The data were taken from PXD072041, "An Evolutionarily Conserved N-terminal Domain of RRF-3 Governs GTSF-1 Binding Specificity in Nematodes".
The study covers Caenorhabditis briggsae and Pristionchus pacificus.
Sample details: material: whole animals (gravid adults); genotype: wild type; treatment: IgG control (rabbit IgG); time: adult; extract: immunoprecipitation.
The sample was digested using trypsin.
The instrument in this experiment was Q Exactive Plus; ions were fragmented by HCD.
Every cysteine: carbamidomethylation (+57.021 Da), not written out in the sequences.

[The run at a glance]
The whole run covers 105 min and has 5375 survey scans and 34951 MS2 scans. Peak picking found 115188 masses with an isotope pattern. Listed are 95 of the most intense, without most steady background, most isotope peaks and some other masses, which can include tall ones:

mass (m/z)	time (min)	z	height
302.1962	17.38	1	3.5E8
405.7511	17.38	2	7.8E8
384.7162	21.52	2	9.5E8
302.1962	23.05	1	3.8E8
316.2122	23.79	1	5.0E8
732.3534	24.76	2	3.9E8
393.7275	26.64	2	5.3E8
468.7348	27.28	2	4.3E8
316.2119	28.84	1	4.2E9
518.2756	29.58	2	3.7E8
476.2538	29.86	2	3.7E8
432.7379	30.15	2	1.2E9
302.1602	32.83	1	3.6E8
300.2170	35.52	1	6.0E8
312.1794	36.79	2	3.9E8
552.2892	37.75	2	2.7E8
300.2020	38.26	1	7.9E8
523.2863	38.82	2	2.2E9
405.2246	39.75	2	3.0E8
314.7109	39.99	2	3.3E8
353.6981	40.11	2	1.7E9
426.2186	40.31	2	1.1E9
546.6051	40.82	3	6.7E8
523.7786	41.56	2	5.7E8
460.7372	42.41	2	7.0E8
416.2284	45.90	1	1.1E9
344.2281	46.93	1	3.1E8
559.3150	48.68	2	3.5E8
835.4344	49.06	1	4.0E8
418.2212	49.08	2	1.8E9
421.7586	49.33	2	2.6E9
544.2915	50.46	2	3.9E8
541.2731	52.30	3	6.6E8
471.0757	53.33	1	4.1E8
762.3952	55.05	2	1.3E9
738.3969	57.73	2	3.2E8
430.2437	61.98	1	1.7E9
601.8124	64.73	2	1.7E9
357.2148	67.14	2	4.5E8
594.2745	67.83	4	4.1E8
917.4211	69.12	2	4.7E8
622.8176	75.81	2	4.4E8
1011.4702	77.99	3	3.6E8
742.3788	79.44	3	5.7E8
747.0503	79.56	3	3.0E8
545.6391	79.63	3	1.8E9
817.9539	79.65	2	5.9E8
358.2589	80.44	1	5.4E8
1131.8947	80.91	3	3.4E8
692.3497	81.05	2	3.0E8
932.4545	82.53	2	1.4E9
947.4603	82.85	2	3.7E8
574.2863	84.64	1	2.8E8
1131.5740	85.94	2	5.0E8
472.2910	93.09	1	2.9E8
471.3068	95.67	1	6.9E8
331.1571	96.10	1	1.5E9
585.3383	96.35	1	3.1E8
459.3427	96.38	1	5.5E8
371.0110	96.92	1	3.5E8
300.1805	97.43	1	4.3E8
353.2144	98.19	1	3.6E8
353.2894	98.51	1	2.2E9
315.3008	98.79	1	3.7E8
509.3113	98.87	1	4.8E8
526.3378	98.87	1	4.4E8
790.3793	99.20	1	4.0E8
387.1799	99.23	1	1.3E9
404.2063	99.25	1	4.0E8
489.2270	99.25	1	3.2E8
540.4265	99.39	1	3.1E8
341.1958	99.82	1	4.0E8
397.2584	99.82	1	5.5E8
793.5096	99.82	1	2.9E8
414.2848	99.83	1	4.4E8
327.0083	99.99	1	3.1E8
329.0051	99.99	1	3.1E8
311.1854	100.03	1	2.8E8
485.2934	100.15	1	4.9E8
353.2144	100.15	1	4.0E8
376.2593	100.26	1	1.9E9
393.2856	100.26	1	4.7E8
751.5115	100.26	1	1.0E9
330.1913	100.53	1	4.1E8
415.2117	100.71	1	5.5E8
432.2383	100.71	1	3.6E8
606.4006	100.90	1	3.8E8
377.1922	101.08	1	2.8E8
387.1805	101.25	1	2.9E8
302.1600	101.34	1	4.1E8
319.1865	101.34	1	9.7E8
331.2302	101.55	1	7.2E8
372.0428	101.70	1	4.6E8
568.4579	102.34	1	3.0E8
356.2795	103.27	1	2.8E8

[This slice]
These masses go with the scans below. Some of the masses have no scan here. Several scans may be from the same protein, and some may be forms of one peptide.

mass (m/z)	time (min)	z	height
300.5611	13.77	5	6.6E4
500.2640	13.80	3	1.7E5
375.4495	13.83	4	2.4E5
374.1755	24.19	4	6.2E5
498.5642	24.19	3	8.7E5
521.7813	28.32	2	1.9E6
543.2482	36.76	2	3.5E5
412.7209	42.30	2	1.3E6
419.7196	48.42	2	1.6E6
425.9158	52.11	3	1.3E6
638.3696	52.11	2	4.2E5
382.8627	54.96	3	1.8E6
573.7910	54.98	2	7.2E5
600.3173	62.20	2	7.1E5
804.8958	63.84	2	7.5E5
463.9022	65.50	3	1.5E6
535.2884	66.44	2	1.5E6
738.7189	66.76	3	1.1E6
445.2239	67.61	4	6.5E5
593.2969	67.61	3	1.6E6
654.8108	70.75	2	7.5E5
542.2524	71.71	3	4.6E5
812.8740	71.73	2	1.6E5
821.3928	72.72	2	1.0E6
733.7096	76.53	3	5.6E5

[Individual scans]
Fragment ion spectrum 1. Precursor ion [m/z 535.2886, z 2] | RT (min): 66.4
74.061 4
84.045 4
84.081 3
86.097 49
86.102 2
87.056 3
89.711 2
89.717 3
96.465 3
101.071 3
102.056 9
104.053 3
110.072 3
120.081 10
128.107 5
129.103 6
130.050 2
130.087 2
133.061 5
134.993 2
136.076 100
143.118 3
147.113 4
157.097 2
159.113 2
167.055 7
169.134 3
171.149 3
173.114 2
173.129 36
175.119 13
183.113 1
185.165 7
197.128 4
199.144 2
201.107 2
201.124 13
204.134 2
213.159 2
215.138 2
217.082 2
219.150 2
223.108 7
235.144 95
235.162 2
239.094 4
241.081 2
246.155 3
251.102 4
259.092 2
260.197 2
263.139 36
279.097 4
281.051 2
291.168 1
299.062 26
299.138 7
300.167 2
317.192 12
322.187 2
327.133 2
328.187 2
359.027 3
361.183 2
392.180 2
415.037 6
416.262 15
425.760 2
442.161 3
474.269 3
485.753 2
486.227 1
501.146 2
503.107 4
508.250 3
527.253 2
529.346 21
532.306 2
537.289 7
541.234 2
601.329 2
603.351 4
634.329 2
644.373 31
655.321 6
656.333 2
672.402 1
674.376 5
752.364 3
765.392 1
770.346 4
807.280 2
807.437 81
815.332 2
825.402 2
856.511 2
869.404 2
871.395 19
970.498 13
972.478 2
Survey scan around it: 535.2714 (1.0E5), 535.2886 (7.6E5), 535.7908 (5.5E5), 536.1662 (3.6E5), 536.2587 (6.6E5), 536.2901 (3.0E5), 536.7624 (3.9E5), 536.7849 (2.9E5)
Fragment assignments: 175.119 y1 | 246.155 y2 | 317.192 y3 | 416.262 y4 | 529.346 y5 | 644.373 y6 | 807.437 y7 | 970.498 y8 | 485.753 y8 2+ | 263.139 b2 | 541.234 b4 | 300.167 y3-NH3 | 235.144 a2 | 185.165 int LV-CO | 213.159 int LV | 251.102 int YD-CO | 279.097 int YD | 299.138 int YY-CO | 327.133 int YY | 328.187 int DLV | 392.180 int YDL | 442.161 int YYD | 86.097 imm L/I | 136.076 imm Y
Candidates:
1. VYYDLVAAR | 0.99

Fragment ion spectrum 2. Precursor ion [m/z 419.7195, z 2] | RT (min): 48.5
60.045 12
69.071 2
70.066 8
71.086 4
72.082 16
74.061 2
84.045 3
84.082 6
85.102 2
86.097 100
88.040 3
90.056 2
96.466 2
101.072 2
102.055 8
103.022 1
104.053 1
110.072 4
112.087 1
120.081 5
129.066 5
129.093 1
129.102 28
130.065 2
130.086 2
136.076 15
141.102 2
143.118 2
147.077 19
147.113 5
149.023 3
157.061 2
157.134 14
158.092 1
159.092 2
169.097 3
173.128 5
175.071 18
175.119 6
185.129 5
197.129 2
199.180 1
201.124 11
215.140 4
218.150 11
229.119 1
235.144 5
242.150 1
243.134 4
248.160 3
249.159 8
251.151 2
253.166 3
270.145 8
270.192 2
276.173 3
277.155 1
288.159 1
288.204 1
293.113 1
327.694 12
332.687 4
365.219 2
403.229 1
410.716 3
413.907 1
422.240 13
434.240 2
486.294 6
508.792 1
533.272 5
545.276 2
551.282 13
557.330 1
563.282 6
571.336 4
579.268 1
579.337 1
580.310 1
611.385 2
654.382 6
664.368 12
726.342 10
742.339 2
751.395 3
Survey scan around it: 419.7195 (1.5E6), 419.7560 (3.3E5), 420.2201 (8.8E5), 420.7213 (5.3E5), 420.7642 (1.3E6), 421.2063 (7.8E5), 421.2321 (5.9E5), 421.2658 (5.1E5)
Fragment assignments: 90.056 y1 | 218.150 y2 | 365.219 y3 | 422.240 y4 | 551.282 y5 | 664.368 y6 | 332.687 y6 2+ | 751.395 y7 | 175.071 b2 | 288.159 b3 | 201.124 y2-NH3 | 533.272 y5-H2O | 157.061 b2-H2O | 270.145 b3-H2O | 60.045 a1 | 147.077 a2 | 410.716 precursor-H2O 2+ | 215.140 int LE-CO | 243.134 int LE | 276.173 int FK | 84.045 imm E-H2O | 84.082 imm K-NH3 | 86.097 imm L/I | 102.055 imm E | 120.081 imm F
Candidates:
1. SSLEGFKA | 0.99

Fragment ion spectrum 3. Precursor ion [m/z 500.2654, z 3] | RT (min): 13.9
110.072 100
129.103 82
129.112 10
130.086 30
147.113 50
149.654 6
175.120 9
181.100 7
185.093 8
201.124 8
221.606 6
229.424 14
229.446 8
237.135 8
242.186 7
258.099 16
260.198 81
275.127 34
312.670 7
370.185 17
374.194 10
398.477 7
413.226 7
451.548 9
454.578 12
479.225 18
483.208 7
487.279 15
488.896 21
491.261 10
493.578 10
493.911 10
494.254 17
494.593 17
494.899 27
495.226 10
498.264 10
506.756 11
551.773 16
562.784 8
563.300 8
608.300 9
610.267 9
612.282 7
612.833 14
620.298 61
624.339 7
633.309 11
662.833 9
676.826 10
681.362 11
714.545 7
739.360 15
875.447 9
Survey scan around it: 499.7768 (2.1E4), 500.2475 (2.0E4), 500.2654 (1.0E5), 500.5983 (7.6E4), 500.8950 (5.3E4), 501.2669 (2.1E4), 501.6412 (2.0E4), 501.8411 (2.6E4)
Fragment assignments: 147.113 y1 | 260.198 y2 | 875.447 y7 | 506.756 y8 2+ | 563.300 y9 2+ | 612.833 y10 2+ | 681.362 y11 2+ | 454.578 y11 3+ | 275.127 b2 | 374.194 b3 | 487.279 b4 | 624.339 b5 | 312.670 b5 2+ | 739.360 b6 | 370.185 b6 2+ | 498.264 b8 2+ | 562.784 b9 2+ | 620.298 b10 2+ | 129.103 y1-H2O | 130.086 y1-NH3 | 242.186 y2-H2O | 494.254 precursor-H2O 3+ | 494.593 precursor-NH3 3+ | 237.135 int HV | 110.072 imm H
Candidates:
1. HHVLHDQKEDLK | 0.99

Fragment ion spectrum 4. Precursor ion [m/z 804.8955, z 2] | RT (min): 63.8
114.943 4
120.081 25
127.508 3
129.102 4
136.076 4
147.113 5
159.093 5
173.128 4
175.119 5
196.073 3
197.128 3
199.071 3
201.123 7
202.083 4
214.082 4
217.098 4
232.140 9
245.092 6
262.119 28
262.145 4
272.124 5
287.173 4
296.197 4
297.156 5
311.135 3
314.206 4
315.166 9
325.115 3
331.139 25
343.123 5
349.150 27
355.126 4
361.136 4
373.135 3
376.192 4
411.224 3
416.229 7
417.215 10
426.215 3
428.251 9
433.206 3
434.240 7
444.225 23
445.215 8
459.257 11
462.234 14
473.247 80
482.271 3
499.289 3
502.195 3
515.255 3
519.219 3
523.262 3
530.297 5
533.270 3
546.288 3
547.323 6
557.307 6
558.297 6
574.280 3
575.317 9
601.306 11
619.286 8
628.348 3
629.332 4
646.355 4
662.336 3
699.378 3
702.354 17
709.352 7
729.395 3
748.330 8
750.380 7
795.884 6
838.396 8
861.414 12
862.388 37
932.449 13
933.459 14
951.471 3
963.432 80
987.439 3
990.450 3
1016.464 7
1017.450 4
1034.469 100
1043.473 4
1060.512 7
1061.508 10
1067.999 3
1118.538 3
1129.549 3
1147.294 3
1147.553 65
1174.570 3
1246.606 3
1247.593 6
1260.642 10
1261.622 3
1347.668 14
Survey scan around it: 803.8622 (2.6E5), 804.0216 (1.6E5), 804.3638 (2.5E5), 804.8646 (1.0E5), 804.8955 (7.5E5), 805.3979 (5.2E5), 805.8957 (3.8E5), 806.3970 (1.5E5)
Fragment assignments: 175.119 y1 | 232.140 y2 | 376.192 y4 | 473.247 y5 | 601.306 y6 | 702.354 y7 | 862.388 y8 | 963.432 y9 | 1034.469 y10 | 1147.553 y11 | 574.280 y11 2+ | 1260.642 y12 | 1347.668 y13 | 262.119 b2 | 349.150 b3 | 462.234 b4 | 575.317 b5 | 646.355 b6 | 1016.464 y10-H2O | 1017.450 y10-NH3 | 1129.549 y11-H2O | 245.092 b2-NH3 | 331.139 b3-H2O | 444.225 b4-H2O | 557.307 b5-H2O | 558.297 b5-NH3 | 628.348 b6-H2O | 629.332 b6-NH3 | 729.395 b7-H2O | 1118.538 b10-H2O | 434.240 a4 | 547.323 a5 | 795.884 precursor-H2O 2+ | 173.128 int SL-CO | 201.123 int SL | 202.083 int NS | 296.197 int SLL-H2O | 297.156 int NSL-H2O | 314.206 int SLL | 315.166 int NSL | 428.251 int NSLL | 120.081 imm F
Candidates:
1. FNSLLATCTQPGSGR | 0.99

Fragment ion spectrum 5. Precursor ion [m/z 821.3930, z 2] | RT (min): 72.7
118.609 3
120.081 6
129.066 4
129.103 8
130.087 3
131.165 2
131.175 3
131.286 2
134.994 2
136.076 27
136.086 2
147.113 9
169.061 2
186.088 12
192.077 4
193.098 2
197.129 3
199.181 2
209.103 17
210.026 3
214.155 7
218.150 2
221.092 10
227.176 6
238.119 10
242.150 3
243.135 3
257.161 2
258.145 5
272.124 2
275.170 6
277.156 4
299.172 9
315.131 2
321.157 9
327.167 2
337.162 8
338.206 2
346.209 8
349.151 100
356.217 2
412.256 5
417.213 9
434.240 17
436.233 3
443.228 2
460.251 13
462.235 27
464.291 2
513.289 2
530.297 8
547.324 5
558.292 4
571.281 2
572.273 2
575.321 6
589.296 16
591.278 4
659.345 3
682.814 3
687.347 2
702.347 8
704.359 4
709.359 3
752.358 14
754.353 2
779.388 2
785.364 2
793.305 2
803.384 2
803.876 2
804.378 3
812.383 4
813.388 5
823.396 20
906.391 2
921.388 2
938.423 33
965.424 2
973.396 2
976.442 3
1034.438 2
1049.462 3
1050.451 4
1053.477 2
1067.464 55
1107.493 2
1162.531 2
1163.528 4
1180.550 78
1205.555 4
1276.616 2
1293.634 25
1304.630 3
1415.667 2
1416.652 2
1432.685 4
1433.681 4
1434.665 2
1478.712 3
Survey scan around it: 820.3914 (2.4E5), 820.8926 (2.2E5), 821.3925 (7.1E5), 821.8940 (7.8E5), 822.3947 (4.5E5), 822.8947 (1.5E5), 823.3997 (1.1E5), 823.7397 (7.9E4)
Fragment assignments: 147.113 y1 | 275.170 y2 | 346.209 y3 | 460.251 y4 | 589.296 y5 | 752.358 y6 | 823.396 y7 | 938.423 y8 | 1067.464 y9 | 1180.550 y10 | 1293.634 y11 | 1478.712 y13 | 221.092 b2 | 349.151 b3 | 462.235 b4 | 575.321 b5 | 704.359 b6 | 129.103 y1-H2O | 130.087 y1-NH3 | 257.161 y2-H2O | 258.145 y2-NH3 | 443.228 y4-NH3 | 571.281 y5-H2O | 572.273 y5-NH3 | 921.388 y8-NH3 | 1049.462 y9-H2O | 1162.531 y10-H2O | 1163.528 y10-NH3 | 1276.616 y11-NH3 | 702.347 y12-H2O 2+ | 558.292 b5-NH3 | 193.098 a2 | 321.157 a3 | 434.240 a4 | 547.324 a5 | 812.383 precursor-H2O 2+ | 186.088 int GQ | 199.181 int IL-CO | 214.155 int QI-CO | 227.176 int IL | 242.150 int QI | 243.135 int LE | 299.172 int GQI | 315.131 int ENA | 338.206 int ILE-H2O | 356.217 int ILE | 412.256 int GQIL | 136.076 imm Y
Candidates:
1. YGQILEDAYENAQK | 0.99

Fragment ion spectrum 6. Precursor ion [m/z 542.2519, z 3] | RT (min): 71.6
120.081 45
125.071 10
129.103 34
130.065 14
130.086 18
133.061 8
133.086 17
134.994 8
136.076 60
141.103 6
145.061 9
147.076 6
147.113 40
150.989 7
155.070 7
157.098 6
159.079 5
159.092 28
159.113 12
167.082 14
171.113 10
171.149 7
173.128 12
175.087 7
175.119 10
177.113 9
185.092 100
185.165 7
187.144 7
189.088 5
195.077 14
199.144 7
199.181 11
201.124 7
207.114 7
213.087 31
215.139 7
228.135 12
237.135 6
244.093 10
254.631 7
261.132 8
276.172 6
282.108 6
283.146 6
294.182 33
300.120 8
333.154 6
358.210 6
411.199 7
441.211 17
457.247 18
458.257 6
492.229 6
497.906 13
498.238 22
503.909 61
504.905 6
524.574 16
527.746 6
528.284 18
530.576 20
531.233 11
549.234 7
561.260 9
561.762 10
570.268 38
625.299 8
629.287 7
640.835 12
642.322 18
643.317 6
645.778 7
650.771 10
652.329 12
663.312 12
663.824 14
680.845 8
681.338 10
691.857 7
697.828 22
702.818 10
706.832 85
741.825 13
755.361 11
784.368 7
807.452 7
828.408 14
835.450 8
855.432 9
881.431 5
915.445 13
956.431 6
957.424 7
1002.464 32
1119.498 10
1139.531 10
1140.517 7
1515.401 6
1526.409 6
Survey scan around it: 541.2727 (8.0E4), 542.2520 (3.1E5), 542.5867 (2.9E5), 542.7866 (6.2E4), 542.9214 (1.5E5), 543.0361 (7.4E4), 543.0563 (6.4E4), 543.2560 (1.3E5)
Fragment assignments: 147.113 y1 | 294.182 y2 | 457.247 y3 | 528.284 y4 | 642.322 y5 | 828.408 y6 | 915.445 y7 | 1002.464 y8 | 1139.531 y9 | 570.268 y9 2+ | 663.312 y11 2+ | 706.832 y12 2+ | 755.361 y13 2+ | 503.909 y13 3+ | 213.087 b2 | 300.120 b3 | 549.234 b10 2+ | 129.103 y1-H2O | 130.086 y1-NH3 | 276.172 y2-H2O | 625.299 y5-NH3 | 561.260 y9-H2O 2+ | 561.762 y9-NH3 2+ | 697.828 y12-H2O 2+ | 195.077 b2-H2O | 282.108 b3-H2O | 185.092 a2 | 237.135 int VH | 411.199 int SSVH | 120.081 imm F | 136.076 imm Y | 159.092 imm W
Candidates:
1. DPSSVHSSWNAYFK | 0.99

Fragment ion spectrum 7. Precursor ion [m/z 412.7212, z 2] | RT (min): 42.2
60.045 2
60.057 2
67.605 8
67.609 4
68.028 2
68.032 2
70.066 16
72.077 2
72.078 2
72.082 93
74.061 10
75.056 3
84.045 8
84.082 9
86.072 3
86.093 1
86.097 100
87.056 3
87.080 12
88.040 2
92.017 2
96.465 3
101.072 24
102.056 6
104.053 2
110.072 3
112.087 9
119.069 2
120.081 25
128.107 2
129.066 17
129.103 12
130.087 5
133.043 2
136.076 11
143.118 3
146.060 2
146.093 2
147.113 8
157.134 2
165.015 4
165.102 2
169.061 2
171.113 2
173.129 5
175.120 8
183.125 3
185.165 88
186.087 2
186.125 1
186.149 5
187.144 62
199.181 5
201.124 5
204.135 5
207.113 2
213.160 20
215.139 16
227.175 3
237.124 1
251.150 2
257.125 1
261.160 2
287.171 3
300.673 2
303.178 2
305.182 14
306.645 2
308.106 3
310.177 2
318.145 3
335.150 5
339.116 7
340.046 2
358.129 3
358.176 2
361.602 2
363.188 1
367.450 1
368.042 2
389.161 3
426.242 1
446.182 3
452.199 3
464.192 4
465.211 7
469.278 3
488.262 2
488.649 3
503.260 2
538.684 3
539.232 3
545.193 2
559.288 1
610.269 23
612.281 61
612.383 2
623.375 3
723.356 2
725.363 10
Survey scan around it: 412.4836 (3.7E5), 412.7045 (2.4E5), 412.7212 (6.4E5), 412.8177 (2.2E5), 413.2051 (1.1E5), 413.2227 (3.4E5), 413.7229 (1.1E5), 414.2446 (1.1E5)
Fragment assignments: 147.113 y1 | 204.135 y2 | 305.182 y3 | 465.211 y4 | 612.281 y5 | 306.645 y5 2+ | 725.363 y6 | 363.188 y6 2+ | 213.160 b2 | 129.103 y1-H2O | 130.087 y1-NH3 | 186.125 y2-H2O | 287.171 y3-H2O | 185.165 a2 | 261.160 int IF | 308.106 int FC | 72.082 imm V | 74.061 imm T | 84.082 imm K-NH3 | 86.097 imm L/I | 120.081 imm F | 133.043 imm C(cam)
Candidates:
1. VIFCTGK | 0.95

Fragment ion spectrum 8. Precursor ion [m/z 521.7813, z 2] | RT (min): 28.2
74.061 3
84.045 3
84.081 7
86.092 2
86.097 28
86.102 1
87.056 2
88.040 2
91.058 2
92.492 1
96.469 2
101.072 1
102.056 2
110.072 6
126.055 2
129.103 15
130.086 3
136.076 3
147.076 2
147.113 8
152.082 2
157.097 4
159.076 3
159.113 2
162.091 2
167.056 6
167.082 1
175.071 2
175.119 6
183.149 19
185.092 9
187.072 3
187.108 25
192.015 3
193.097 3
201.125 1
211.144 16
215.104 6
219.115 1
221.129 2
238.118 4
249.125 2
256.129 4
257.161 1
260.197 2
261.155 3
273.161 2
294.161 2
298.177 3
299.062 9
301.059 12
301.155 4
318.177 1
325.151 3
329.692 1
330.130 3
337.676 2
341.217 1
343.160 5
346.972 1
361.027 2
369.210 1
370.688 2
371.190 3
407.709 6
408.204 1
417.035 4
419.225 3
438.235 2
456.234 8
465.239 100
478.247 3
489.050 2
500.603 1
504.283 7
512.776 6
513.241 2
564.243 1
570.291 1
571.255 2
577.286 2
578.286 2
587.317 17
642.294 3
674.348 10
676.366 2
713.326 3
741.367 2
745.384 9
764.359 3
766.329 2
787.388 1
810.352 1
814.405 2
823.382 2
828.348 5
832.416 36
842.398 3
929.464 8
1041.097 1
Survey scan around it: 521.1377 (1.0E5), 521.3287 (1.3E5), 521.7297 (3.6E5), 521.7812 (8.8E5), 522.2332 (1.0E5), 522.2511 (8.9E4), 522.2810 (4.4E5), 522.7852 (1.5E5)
Fragment assignments: 147.113 y1 | 261.155 y2 | 318.177 y3 | 419.225 y4 | 587.317 y6 | 294.161 y6 2+ | 674.348 y7 | 337.676 y7 2+ | 745.384 y8 | 832.416 y9 | 929.464 y10 | 465.239 y10 2+ | 211.144 b2 | 298.177 b3 | 369.210 b4 | 129.103 y1-H2O | 130.086 y1-NH3 | 301.155 y3-NH3 | 570.291 y6-NH3 | 814.405 y9-H2O | 407.709 y9-H2O 2+ | 456.234 y10-H2O 2+ | 438.235 b5-H2O | 183.149 a2 | 341.217 a4 | 512.776 precursor-H2O 2+ | 157.097 int PS-CO | 159.076 int SA | 167.082 int PS-H2O | 185.092 int PS | 238.118 int PSA-H2O | 256.129 int PSA | 343.160 int PSAS | 74.061 imm T | 84.081 imm K-NH3 | 86.097 imm L/I | 87.056 imm N
Candidates:
1. LPSASPATGNK | 0.99
Looks chimeric with: DVDAAYM(ox)NK, charge 2, m/z 521.73; its peaks: 215.104 b2 | 330.130 b3 | 571.255 y4 | 642.294 y5 | 713.326 y6

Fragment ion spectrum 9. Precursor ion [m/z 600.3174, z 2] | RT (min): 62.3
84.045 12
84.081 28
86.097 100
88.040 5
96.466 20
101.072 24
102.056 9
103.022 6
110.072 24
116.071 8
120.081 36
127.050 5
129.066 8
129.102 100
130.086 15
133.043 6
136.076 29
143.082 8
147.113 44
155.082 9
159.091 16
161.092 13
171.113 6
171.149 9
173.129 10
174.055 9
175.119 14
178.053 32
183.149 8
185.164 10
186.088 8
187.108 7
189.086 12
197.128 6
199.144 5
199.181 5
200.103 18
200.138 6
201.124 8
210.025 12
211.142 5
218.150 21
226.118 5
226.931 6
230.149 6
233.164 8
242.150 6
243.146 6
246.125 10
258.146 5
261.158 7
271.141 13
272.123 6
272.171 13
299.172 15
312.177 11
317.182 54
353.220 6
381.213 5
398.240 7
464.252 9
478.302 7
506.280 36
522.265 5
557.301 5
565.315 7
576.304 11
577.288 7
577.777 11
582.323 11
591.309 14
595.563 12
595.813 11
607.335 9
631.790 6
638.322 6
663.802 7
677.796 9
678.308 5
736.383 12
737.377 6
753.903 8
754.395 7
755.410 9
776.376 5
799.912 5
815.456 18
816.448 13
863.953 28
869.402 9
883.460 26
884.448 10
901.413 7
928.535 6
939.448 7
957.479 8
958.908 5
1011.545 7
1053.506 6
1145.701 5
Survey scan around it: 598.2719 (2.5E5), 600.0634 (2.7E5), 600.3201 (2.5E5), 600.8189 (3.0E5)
Fragment assignments: 147.113 y1 | 218.150 y2 | 478.302 y4 | 607.335 y5 | 736.383 y6 | 883.460 y7 | 1011.545 y8 | 506.280 y8 2+ | 189.086 b2 | 317.182 b3 | 464.252 b4 | 869.402 b7 | 1053.506 b9 | 129.102 y1-H2O | 130.086 y1-NH3 | 200.138 y2-H2O | 201.124 y2-NH3 | 299.172 b3-H2O | 161.092 a2 | 591.309 precursor-H2O 2+ | 84.045 imm E-H2O | 84.081 imm K-NH3 | 86.097 imm L/I | 102.056 imm E | 120.081 imm F
Candidates:
1. STKFEEFLAK | 0.99

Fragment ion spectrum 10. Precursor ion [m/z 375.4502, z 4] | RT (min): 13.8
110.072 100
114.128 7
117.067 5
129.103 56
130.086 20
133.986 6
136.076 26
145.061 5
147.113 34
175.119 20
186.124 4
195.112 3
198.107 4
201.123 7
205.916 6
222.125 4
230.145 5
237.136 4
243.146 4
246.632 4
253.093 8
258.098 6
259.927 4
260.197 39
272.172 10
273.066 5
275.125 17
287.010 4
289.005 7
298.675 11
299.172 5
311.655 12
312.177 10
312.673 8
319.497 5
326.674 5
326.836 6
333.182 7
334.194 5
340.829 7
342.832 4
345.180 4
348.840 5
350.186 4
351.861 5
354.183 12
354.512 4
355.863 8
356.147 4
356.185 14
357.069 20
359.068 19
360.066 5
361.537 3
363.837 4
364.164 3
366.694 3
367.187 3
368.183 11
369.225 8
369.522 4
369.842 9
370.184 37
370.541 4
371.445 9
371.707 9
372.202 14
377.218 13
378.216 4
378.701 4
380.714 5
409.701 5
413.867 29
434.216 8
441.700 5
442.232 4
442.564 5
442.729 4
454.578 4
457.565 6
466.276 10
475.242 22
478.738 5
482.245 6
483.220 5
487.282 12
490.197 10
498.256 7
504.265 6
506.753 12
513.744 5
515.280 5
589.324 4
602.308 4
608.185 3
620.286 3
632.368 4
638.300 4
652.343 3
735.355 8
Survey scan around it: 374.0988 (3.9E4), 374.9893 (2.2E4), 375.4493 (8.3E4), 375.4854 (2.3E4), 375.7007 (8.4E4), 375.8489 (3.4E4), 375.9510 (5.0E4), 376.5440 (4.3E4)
Same neutral mass as scan 3, at another charge and at about the same time. Shared peaks include that scan's b4, b5 2+, b6 2+, b8 2+, y1, y2, y8 2+ and y11 3+.
Fragment assignments: 147.113 y1 | 260.197 y2 | 504.265 y4 | 632.368 y5 | 380.714 y6 2+ | 506.753 y8 2+ | 454.578 y11 3+ | 275.125 b2 | 487.282 b4 | 312.673 b5 2+ | 370.184 b6 2+ | 434.216 b7 2+ | 498.256 b8 2+ | 413.867 b10 3+ | 129.103 y1-H2O | 130.086 y1-NH3 | 371.707 y6-H2O 2+ | 372.202 y6-NH3 2+ | 356.185 b3-H2O | 110.072 imm H
Candidates:
1. HHVLHDQKEDLK | 0.99

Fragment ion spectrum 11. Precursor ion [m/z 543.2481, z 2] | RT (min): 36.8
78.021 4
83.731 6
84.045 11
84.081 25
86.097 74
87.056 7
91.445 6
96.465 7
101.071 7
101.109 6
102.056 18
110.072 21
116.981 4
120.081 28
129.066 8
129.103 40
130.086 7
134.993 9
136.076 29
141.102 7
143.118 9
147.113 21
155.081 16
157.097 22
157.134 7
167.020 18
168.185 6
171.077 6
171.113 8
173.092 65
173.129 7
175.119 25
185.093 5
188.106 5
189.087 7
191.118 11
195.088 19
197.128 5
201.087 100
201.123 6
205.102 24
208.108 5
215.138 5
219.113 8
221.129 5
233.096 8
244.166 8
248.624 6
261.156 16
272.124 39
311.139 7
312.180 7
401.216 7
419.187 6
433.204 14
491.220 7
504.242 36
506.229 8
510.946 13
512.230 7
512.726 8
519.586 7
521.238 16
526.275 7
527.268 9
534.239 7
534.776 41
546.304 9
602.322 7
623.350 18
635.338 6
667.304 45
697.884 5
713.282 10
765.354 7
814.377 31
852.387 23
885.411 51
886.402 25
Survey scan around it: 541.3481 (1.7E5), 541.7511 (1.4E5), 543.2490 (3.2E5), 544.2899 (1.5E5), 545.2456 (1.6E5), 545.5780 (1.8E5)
Fragment assignments: 147.113 y1 | 261.156 y2 | 433.204 y4 | 504.242 y5 | 667.304 y6 | 814.377 y7 | 885.411 y8 | 201.087 b2 | 272.124 b3 | 129.103 y1-H2O | 130.086 y1-NH3 | 173.092 a2 | 534.239 precursor-H2O 2+ | 84.045 imm E-H2O | 84.081 imm K-NH3 | 87.056 imm N | 101.109 imm K | 102.056 imm E | 120.081 imm F | 136.076 imm Y
Candidates:
1. AEAFYAGDNK | 0.99

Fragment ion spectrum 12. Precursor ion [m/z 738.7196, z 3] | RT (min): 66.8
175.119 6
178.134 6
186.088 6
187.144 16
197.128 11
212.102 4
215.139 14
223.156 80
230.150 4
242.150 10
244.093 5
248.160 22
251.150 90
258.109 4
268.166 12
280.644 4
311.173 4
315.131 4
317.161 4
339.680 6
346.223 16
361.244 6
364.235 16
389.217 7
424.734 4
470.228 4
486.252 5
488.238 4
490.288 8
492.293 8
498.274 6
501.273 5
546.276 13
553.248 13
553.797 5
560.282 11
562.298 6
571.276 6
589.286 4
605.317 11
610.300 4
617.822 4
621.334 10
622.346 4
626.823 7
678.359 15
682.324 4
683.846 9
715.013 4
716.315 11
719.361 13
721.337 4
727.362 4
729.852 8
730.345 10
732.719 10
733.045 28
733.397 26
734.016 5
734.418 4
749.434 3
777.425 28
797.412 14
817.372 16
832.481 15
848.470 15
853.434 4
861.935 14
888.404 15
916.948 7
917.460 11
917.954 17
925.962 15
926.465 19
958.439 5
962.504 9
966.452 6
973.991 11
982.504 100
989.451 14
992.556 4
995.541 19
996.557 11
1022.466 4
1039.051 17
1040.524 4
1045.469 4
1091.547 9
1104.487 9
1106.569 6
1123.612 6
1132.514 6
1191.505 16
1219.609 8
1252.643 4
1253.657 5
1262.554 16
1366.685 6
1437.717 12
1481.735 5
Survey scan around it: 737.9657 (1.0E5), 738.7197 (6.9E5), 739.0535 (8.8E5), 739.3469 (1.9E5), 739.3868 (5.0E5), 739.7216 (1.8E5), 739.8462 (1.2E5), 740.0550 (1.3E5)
Fragment assignments: 248.160 y2 | 361.244 y3 | 490.288 y4 | 605.317 y5 | 832.481 y7 | 995.541 y8 | 498.274 y8 2+ | 1123.612 y9 | 562.298 y9 2+ | 1252.643 y10 | 626.823 y10 2+ | 1366.685 y11 | 683.846 y11 2+ | 1437.717 y12 | 719.361 y12 2+ | 797.412 y14 2+ | 861.935 y15 2+ | 925.962 y16 2+ | 982.504 y17 2+ | 1039.051 y18 2+ | 251.150 b2 | 364.235 b3 | 492.293 b4 | 621.334 b5 | 311.173 b5 2+ | 678.359 b6 | 339.680 b6 2+ | 777.425 b7 | 389.217 b7 2+ | 848.470 b8 | 424.734 b8 2+ | 962.504 b9 | 1091.547 b10 | 546.276 b10 2+ | 1219.609 b11 | 610.300 b11 2+ | 1481.735 b13 | 230.150 y2-H2O | 1106.569 y9-NH3 | 553.797 y9-NH3 2+ | 617.822 y10-H2O 2+ | 916.948 y16-H2O 2+ | 917.460 y16-NH3 2+ | 973.991 y17-NH3 2+ | 346.223 b3-H2O | 223.156 a2 | 749.434 a7 | 732.719 precursor-H2O 3+ | 733.045 precursor-NH3 3+ | 186.088 int AN | 187.144 int LT-CO | 197.128 int LT-H2O | 215.139 int LT | 242.150 int IQ | 244.093 int NE | 258.109 int QE | 315.131 int QEG | 917.954 y16-NH3 2+ 13C | 926.465 y16 2+ 13C | 1253.657 y10 13C
Candidates:
1. HIIQEGVANEQYVKDELTK | 0.99

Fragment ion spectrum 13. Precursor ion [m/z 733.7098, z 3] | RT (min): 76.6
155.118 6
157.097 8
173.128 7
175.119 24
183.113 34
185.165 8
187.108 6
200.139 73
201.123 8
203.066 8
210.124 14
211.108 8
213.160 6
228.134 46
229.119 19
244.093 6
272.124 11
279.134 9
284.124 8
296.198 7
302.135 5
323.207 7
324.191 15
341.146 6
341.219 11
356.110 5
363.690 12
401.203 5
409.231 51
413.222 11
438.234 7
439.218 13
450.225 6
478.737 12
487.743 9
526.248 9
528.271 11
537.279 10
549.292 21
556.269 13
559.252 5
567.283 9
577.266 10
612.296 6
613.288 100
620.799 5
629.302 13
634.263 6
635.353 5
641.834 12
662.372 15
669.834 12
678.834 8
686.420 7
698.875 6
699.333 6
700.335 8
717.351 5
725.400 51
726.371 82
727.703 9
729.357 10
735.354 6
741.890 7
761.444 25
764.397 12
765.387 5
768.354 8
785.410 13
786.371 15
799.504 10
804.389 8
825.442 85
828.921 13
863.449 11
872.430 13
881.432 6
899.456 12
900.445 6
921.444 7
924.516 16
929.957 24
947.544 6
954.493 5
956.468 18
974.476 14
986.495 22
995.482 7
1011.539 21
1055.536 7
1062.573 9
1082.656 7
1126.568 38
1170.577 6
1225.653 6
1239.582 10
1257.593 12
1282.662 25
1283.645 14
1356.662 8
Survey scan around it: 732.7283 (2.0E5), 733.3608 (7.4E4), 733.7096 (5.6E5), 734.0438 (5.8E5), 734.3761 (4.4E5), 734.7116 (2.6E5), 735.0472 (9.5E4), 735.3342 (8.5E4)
Fragment assignments: 175.119 y1 | 409.231 y3 | 556.269 y4 | 613.288 y5 | 726.371 y6 | 363.690 y6 2+ | 825.442 y7 | 413.222 y7 2+ | 924.516 y8 | 1011.539 y9 | 1126.568 y10 | 1225.653 y11 | 1282.662 y12 | 641.834 y12 2+ | 741.890 y14 2+ | 785.410 y15 2+ | 828.921 y16 2+ | 872.430 y17 2+ | 929.957 y18 2+ | 986.495 y19 2+ | 228.134 b2 | 341.219 b3 | 717.351 b7 | 974.476 b10 | 549.292 y5-CH4SO | 662.372 y6-CH4SO | 761.444 y7-CH4SO | 947.544 y9-CH4SO | 1062.573 y10-CH4SO | 863.449 y17-H2O 2+ | 921.444 y18-NH3 2+ | 954.493 y19-CH4SO 2+ | 210.124 b2-H2O | 211.108 b2-NH3 | 323.207 b3-H2O | 324.191 b3-NH3 | 438.234 b4-H2O | 439.218 b4-NH3 | 526.248 b5-NH3 | 612.296 b6-H2O | 699.333 b7-H2O | 786.371 b8-H2O | 899.456 b9-H2O | 900.445 b9-NH3 | 956.468 b10-H2O | 1055.536 b11-H2O | 1170.577 b12-H2O | 1257.593 b13-H2O | 1356.662 b14-H2O | 200.139 a2 | 727.703 precursor-H2O 3+ | 157.097 int GV | 173.128 int SL-CO | 183.113 int SL-H2O | 185.165 int VI-CO | 187.108 int SV | 201.123 int SL | 203.066 int DS | 213.160 int VI | 229.119 int ID | 272.124 int GVD | 284.124 int VDS-H2O | 302.135 int VDS | 401.203 int VDSV
Candidates:
1. QVIDSSSSLGVDSVVIGM(ox)PHR | 0.99

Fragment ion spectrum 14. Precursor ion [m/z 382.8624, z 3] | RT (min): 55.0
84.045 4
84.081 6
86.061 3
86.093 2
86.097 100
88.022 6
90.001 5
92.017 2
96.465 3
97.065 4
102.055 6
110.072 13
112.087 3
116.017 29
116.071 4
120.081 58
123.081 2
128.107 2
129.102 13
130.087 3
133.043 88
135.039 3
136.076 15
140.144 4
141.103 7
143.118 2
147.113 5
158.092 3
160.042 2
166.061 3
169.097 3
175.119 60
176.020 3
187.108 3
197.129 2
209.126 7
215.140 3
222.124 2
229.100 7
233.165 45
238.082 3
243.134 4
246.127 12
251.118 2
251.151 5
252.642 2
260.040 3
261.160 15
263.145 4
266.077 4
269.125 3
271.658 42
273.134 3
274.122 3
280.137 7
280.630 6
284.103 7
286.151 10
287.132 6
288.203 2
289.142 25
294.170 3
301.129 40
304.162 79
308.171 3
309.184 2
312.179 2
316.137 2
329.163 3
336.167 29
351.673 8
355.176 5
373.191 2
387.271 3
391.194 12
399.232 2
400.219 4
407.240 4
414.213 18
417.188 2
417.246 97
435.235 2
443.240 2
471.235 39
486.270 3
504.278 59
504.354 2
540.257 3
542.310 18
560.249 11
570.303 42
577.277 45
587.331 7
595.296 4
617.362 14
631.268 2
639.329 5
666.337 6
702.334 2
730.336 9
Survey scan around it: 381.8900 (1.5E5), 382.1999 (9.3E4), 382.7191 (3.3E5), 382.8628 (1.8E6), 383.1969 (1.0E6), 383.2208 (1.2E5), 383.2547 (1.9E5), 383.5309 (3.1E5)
Fragment assignments: 175.119 y1 | 304.162 y2 | 417.246 y3 | 209.126 y3 2+ | 577.277 y4 | 289.142 y4 2+ | 301.129 b2 | 414.213 b3 | 471.235 b4 | 570.303 b5 | 730.336 b6 | 158.092 y1-NH3 | 286.151 y2-H2O | 287.132 y2-NH3 | 399.232 y3-H2O | 400.219 y3-NH3 | 560.249 y4-NH3 | 280.137 y4-H2O 2+ | 280.630 y4-NH3 2+ | 273.134 a2 | 443.240 a4 | 542.310 a5 | 215.140 int IE-CO | 243.134 int IE | 246.127 int CI-CO | 251.151 int HL | 274.122 int CI | 308.171 int HLG | 373.191 int VCI | 407.240 int HLGV | 84.045 imm E-H2O | 86.097 imm L/I | 102.055 imm E | 110.072 imm H | 112.087 imm R-NH3 | 133.043 imm C(cam) | 136.076 imm Y
Candidates:
1. YHLGVCIER | 0.99

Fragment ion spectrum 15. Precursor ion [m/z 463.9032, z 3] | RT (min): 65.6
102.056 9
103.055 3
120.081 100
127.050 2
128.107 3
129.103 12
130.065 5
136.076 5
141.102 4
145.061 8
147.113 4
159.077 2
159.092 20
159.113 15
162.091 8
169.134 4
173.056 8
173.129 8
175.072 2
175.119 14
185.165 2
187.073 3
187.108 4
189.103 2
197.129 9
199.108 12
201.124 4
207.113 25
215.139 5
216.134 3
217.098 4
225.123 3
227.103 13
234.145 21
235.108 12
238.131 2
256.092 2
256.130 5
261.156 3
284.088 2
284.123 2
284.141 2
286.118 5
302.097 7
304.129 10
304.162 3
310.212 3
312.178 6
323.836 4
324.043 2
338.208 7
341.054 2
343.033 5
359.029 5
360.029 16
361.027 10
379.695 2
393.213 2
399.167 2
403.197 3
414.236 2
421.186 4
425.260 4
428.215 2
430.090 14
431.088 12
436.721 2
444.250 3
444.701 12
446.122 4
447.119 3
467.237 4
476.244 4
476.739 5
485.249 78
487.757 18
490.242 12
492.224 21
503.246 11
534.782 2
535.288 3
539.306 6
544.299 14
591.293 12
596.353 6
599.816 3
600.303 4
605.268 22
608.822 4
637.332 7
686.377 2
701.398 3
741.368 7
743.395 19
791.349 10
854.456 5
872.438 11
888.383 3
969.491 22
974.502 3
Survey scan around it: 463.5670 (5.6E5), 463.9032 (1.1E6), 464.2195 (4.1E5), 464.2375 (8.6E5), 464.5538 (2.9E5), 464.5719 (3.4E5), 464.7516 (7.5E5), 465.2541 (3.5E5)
Fragment assignments: 175.119 y1 | 312.178 y2 | 425.260 y3 | 539.306 y4 | 686.377 y5 | 743.395 y6 | 872.438 y7 | 436.721 y7 2+ | 969.491 y8 | 485.249 y8 2+ | 534.782 y9 2+ | 235.108 b2 | 476.244 y8-H2O 2+ | 476.739 y8-NH3 2+ | 217.098 b2-H2O | 304.129 b3-H2O | 403.197 b4-H2O | 207.113 a2 | 284.123 int PEG | 102.056 imm E | 120.081 imm F | 535.288 y9 2+ 13C
Candidates:
1. FSSVPEGFNLHR | 0.99
Looks chimeric with: SKDTAPWDWER, charge 3, m/z 464.22; its peaks: 216.134 b2 | 304.162 y2 | 490.242 y3 | 503.246 b5 | 600.303 b6 | 605.268 y4 | 791.349 y5

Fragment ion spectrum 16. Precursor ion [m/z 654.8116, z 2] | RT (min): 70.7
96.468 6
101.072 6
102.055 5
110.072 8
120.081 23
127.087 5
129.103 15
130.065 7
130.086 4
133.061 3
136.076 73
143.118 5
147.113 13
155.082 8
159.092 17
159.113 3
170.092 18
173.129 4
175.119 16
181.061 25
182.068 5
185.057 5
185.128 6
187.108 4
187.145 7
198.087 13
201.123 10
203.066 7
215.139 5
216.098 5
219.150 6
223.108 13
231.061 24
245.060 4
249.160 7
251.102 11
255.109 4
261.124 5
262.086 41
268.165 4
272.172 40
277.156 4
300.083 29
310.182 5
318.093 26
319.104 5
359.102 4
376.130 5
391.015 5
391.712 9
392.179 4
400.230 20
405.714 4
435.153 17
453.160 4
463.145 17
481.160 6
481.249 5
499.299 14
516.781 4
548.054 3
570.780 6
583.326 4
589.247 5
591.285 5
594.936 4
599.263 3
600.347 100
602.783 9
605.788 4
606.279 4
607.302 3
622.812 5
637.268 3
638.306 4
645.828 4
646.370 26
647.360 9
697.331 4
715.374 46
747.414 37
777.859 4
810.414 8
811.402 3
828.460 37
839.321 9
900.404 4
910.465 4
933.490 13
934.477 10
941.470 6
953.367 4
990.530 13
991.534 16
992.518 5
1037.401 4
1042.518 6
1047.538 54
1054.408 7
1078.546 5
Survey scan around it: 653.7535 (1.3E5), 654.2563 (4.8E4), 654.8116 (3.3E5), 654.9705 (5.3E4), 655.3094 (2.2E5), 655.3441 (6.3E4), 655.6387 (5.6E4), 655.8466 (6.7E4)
Fragment assignments: 175.119 y1 | 272.172 y2 | 400.230 y3 | 499.299 y4 | 646.370 y5 | 747.414 y6 | 933.490 y7 | 1047.538 y9 | 262.086 b2 | 319.104 b3 | 376.130 b4 | 198.087 b2-CH4SO | 245.060 b2-NH3 | 255.109 b3-CH4SO | 359.102 b4-NH3 | 622.812 precursor-CH4SO 2+ | 101.072 imm Q | 120.081 imm F | 159.092 imm W
Candidates:
1. NM(ox)GGWTFVQPR | 0.99

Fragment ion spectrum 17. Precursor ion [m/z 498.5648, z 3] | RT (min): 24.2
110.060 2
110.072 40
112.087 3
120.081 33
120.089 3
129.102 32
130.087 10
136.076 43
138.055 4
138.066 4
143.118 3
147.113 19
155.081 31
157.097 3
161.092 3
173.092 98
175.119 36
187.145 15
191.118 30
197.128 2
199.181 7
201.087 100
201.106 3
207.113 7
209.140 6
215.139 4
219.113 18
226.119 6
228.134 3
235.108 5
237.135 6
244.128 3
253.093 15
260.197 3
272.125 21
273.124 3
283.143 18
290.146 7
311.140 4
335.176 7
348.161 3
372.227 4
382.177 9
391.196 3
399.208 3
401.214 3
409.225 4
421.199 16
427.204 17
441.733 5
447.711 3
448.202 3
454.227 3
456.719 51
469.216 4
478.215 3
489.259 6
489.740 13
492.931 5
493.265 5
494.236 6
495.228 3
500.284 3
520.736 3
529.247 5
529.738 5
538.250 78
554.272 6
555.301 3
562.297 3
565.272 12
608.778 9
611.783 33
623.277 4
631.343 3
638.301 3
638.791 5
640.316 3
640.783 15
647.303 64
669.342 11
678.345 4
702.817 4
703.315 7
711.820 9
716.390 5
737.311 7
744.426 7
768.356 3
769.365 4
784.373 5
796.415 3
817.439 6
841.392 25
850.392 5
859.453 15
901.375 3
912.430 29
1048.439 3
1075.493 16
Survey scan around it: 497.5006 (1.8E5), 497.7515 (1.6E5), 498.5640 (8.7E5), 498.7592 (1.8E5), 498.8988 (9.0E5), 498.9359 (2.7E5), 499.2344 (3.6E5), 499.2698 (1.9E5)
Against scan 11, the neutral mass is about 408.19 Da heavier. The peaks in common include that scan's b2 and b3. Moved by the same mass: scan 11's y1 to 555.301 (y4 here), y2 to 669.342 (y5 here), y4 to 841.392 (y7 here), y5 to 912.430 (y8 here), y6 to 1075.493 (y9 here).
Fragment assignments: 175.119 y1 | 290.146 y2 | 427.204 y3 | 555.301 y4 | 669.342 y5 | 335.176 y5 2+ | 784.373 y6 | 841.392 y7 | 421.199 y7 2+ | 912.430 y8 | 456.719 y8 2+ | 1075.493 y9 | 538.250 y9 2+ | 611.783 y10 2+ | 647.303 y11 2+ | 711.820 y12 2+ | 201.087 b2 | 272.125 b3 | 447.711 y8-H2O 2+ | 448.202 y8-NH3 2+ | 529.247 y9-H2O 2+ | 529.738 y9-NH3 2+ | 638.301 y11-H2O 2+ | 638.791 y11-NH3 2+ | 702.817 y12-H2O 2+ | 703.315 y12-NH3 2+ | 173.092 a2 | 244.128 a3 | 191.118 int AF-CO | 207.113 int YA-CO | 219.113 int AF | 235.108 int YA | 253.093 int HD | 283.143 int FY-CO | 311.140 int FY | 382.177 int AFY | 110.072 imm H | 112.087 imm R-NH3 | 120.081 imm F | 136.076 imm Y
Candidates:
1. AEAFYAGDNKHDR | 0.99
Looks chimeric with: HVQEALTDKTPQK, charge 3, m/z 498.94; its peaks: 147.113 y1 | 237.135 b2 | 372.227 y3 | 494.236 b4 | 565.272 b5 | 716.390 y6 | 817.439 y7

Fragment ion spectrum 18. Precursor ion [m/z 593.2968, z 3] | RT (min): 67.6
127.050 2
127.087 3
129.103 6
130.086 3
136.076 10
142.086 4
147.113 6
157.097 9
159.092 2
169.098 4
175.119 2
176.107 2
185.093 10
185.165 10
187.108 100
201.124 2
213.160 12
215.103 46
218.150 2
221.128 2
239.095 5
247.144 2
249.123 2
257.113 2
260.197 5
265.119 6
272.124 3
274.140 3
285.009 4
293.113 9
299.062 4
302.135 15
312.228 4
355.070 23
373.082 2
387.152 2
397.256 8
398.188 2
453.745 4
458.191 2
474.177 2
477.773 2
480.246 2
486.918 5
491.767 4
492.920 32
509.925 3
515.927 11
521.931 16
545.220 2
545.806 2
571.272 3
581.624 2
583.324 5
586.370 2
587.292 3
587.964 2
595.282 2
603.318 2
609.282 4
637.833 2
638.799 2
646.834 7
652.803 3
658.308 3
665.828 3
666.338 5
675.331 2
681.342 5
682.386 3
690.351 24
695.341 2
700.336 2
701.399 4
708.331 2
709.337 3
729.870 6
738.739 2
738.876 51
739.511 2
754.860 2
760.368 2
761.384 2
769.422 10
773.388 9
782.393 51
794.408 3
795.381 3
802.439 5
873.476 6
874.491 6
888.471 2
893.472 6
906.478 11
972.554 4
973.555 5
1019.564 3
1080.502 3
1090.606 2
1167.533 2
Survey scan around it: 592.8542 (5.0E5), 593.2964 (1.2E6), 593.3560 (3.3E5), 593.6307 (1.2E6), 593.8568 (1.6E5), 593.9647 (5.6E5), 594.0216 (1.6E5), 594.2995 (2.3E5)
Fragment assignments: 147.113 y1 | 260.197 y2 | 397.256 y3 | 583.324 y5 | 682.386 y6 | 769.422 y7 | 906.478 y8 | 453.745 y8 2+ | 1019.564 y9 | 1090.606 y10 | 545.806 y10 2+ | 603.318 y11 2+ | 646.834 y12 2+ | 690.351 y13 2+ | 738.876 y14 2+ | 492.920 y14 3+ | 782.393 y15 2+ | 521.931 y15 3+ | 215.103 b2 | 302.135 b3 | 129.103 y1-H2O | 130.086 y1-NH3 | 888.471 y8-H2O | 637.833 y12-H2O 2+ | 681.342 y13-H2O 2+ | 729.870 y14-H2O 2+ | 773.388 y15-H2O 2+ | 187.108 a2 | 274.140 a3 | 587.292 precursor-H2O 3+ | 157.097 int SP-CO | 185.093 int SP | 272.124 int SPS | 387.152 int PSSD | 458.191 int PSSDA | 571.272 int PSSDAI
Candidates:
1. DVSPSSDAIHSVADHLK | 0.99

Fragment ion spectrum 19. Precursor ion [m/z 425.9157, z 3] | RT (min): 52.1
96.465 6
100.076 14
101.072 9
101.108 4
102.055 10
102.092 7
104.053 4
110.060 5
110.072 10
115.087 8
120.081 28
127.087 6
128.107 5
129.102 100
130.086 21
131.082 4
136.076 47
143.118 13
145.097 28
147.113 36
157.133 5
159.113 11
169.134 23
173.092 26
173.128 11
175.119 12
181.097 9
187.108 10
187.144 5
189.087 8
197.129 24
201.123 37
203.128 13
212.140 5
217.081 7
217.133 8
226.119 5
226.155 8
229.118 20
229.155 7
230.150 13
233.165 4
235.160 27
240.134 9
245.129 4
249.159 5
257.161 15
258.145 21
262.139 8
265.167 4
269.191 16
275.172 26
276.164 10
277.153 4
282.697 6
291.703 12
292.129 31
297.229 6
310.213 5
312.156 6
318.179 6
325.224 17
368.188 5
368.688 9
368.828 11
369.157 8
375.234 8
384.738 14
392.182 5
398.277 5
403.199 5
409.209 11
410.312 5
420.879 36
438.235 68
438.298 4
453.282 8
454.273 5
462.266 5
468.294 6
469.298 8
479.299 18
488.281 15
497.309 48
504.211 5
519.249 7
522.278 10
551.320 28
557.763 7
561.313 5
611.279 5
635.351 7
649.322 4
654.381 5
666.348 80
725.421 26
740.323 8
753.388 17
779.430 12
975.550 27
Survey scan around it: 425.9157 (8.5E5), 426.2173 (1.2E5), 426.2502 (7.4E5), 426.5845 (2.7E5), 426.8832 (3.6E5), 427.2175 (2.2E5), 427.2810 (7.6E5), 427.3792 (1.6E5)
Fragment assignments: 147.113 y1 | 275.172 y2 | 438.235 y3 | 551.320 y4 | 276.164 y4 2+ | 666.348 y5 | 779.430 y6 | 975.550 y8 | 488.281 y8 2+ | 173.092 b2 | 497.309 b5 | 249.159 b5 2+ | 725.421 b7 | 129.102 y1-H2O | 130.086 y1-NH3 | 257.161 y2-H2O | 258.145 y2-NH3 | 649.322 y5-NH3 | 479.299 b5-H2O | 145.097 a2 | 310.213 int PVL | 325.224 int KPV | 392.182 int DIY | 101.072 imm Q | 101.108 imm K | 136.076 imm Y
Candidates:
1. ATKPVLDIYQK | 0.99

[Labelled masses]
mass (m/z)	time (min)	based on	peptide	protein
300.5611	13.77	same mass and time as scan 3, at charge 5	HHVLHDQKEDLK	2-oxoglutarate dehydrogenase, mitochondrial (A0A2A6BY56)
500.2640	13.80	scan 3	HHVLHDQKEDLK	2-oxoglutarate dehydrogenase, mitochondrial (A0A2A6BY56)
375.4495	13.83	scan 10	HHVLHDQKEDLK	2-oxoglutarate dehydrogenase, mitochondrial (A0A2A6BY56)
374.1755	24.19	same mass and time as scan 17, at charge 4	AEAFYAGDNKHDR	2-oxoglutarate dehydrogenase, mitochondrial (A0A2A6BY56)
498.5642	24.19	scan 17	AEAFYAGDNKHDR	2-oxoglutarate dehydrogenase, mitochondrial (A0A2A6BY56)
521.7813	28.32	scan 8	LPSASPATGNK	2-oxoglutarate dehydrogenase, mitochondrial (A0A2A6BY56)
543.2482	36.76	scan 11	AEAFYAGDNK	2-oxoglutarate dehydrogenase, mitochondrial (A0A2A6BY56)
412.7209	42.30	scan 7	VIFCTGK	2-oxoglutarate dehydrogenase, mitochondrial (A0A2A6BY56)
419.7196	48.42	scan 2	SSLEGFKA	2-oxoglutarate dehydrogenase, mitochondrial (A0A2A6BY56)
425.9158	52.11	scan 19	ATKPVLDIYQK	2-oxoglutarate dehydrogenase, mitochondrial (A0A2A6BY56)
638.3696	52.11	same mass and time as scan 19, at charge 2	ATKPVLDIYQK	2-oxoglutarate dehydrogenase, mitochondrial (A0A2A6BY56)
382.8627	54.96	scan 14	YHLGVCIER	2-oxoglutarate dehydrogenase, mitochondrial (A0A2A6BY56)
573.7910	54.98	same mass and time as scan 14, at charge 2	YHLGVCIER	2-oxoglutarate dehydrogenase, mitochondrial (A0A2A6BY56)
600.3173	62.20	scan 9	STKFEEFLAK	2-oxoglutarate dehydrogenase, mitochondrial (A0A2A6BY56)
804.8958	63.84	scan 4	FNSLLATCTQPGSGR	2-oxoglutarate dehydrogenase, mitochondrial (A0A2A6BY56)
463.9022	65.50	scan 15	FSSVPEGFNLHR	2-oxoglutarate dehydrogenase, mitochondrial (A0A2A6BY56)
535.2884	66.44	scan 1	VYYDLVAAR	2-oxoglutarate dehydrogenase, mitochondrial (A0A2A6BY56)
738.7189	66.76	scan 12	HIIQEGVANEQYVKDELTK	2-oxoglutarate dehydrogenase, mitochondrial (A0A2A6BY56)
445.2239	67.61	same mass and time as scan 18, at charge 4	DVSPSSDAIHSVADHLK	2-oxoglutarate dehydrogenase, mitochondrial (A0A2A6BY56)
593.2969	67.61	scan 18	DVSPSSDAIHSVADHLK	2-oxoglutarate dehydrogenase, mitochondrial (A0A2A6BY56)
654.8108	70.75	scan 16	NM(ox)GGWTFVQPR	2-oxoglutarate dehydrogenase, mitochondrial (A0A2A6BY56)
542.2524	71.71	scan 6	DPSSVHSSWNAYFK	2-oxoglutarate dehydrogenase, mitochondrial (A0A2A6BY56)
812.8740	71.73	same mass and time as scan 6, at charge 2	DPSSVHSSWNAYFK	2-oxoglutarate dehydrogenase, mitochondrial (A0A2A6BY56)
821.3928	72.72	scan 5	YGQILEDAYENAQK	2-oxoglutarate dehydrogenase, mitochondrial (A0A2A6BY56)
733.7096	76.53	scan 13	QVIDSSSSLGVDSVVIGM(ox)PHR	2-oxoglutarate dehydrogenase, mitochondrial (A0A2A6BY56)

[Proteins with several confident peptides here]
- Scans 1, 2, 3, 4, 5, 6, 7, 8, 9, 10, 11, 12, 13, 14, 15, 16, 17, 18 and 19: 18 peptides of 2-oxoglutarate dehydrogenase, mitochondrial (WBGene00100083, A0A2A6BY56, Pristionchus pacificus). These scans cover residues 79-92, 125-141, 268-277, 299-319, 355-363, 396-408, 538-581, 624-635, 689-700, 903-918, 964-989, 997-1007 and 1027-1034 of its 1034 residues.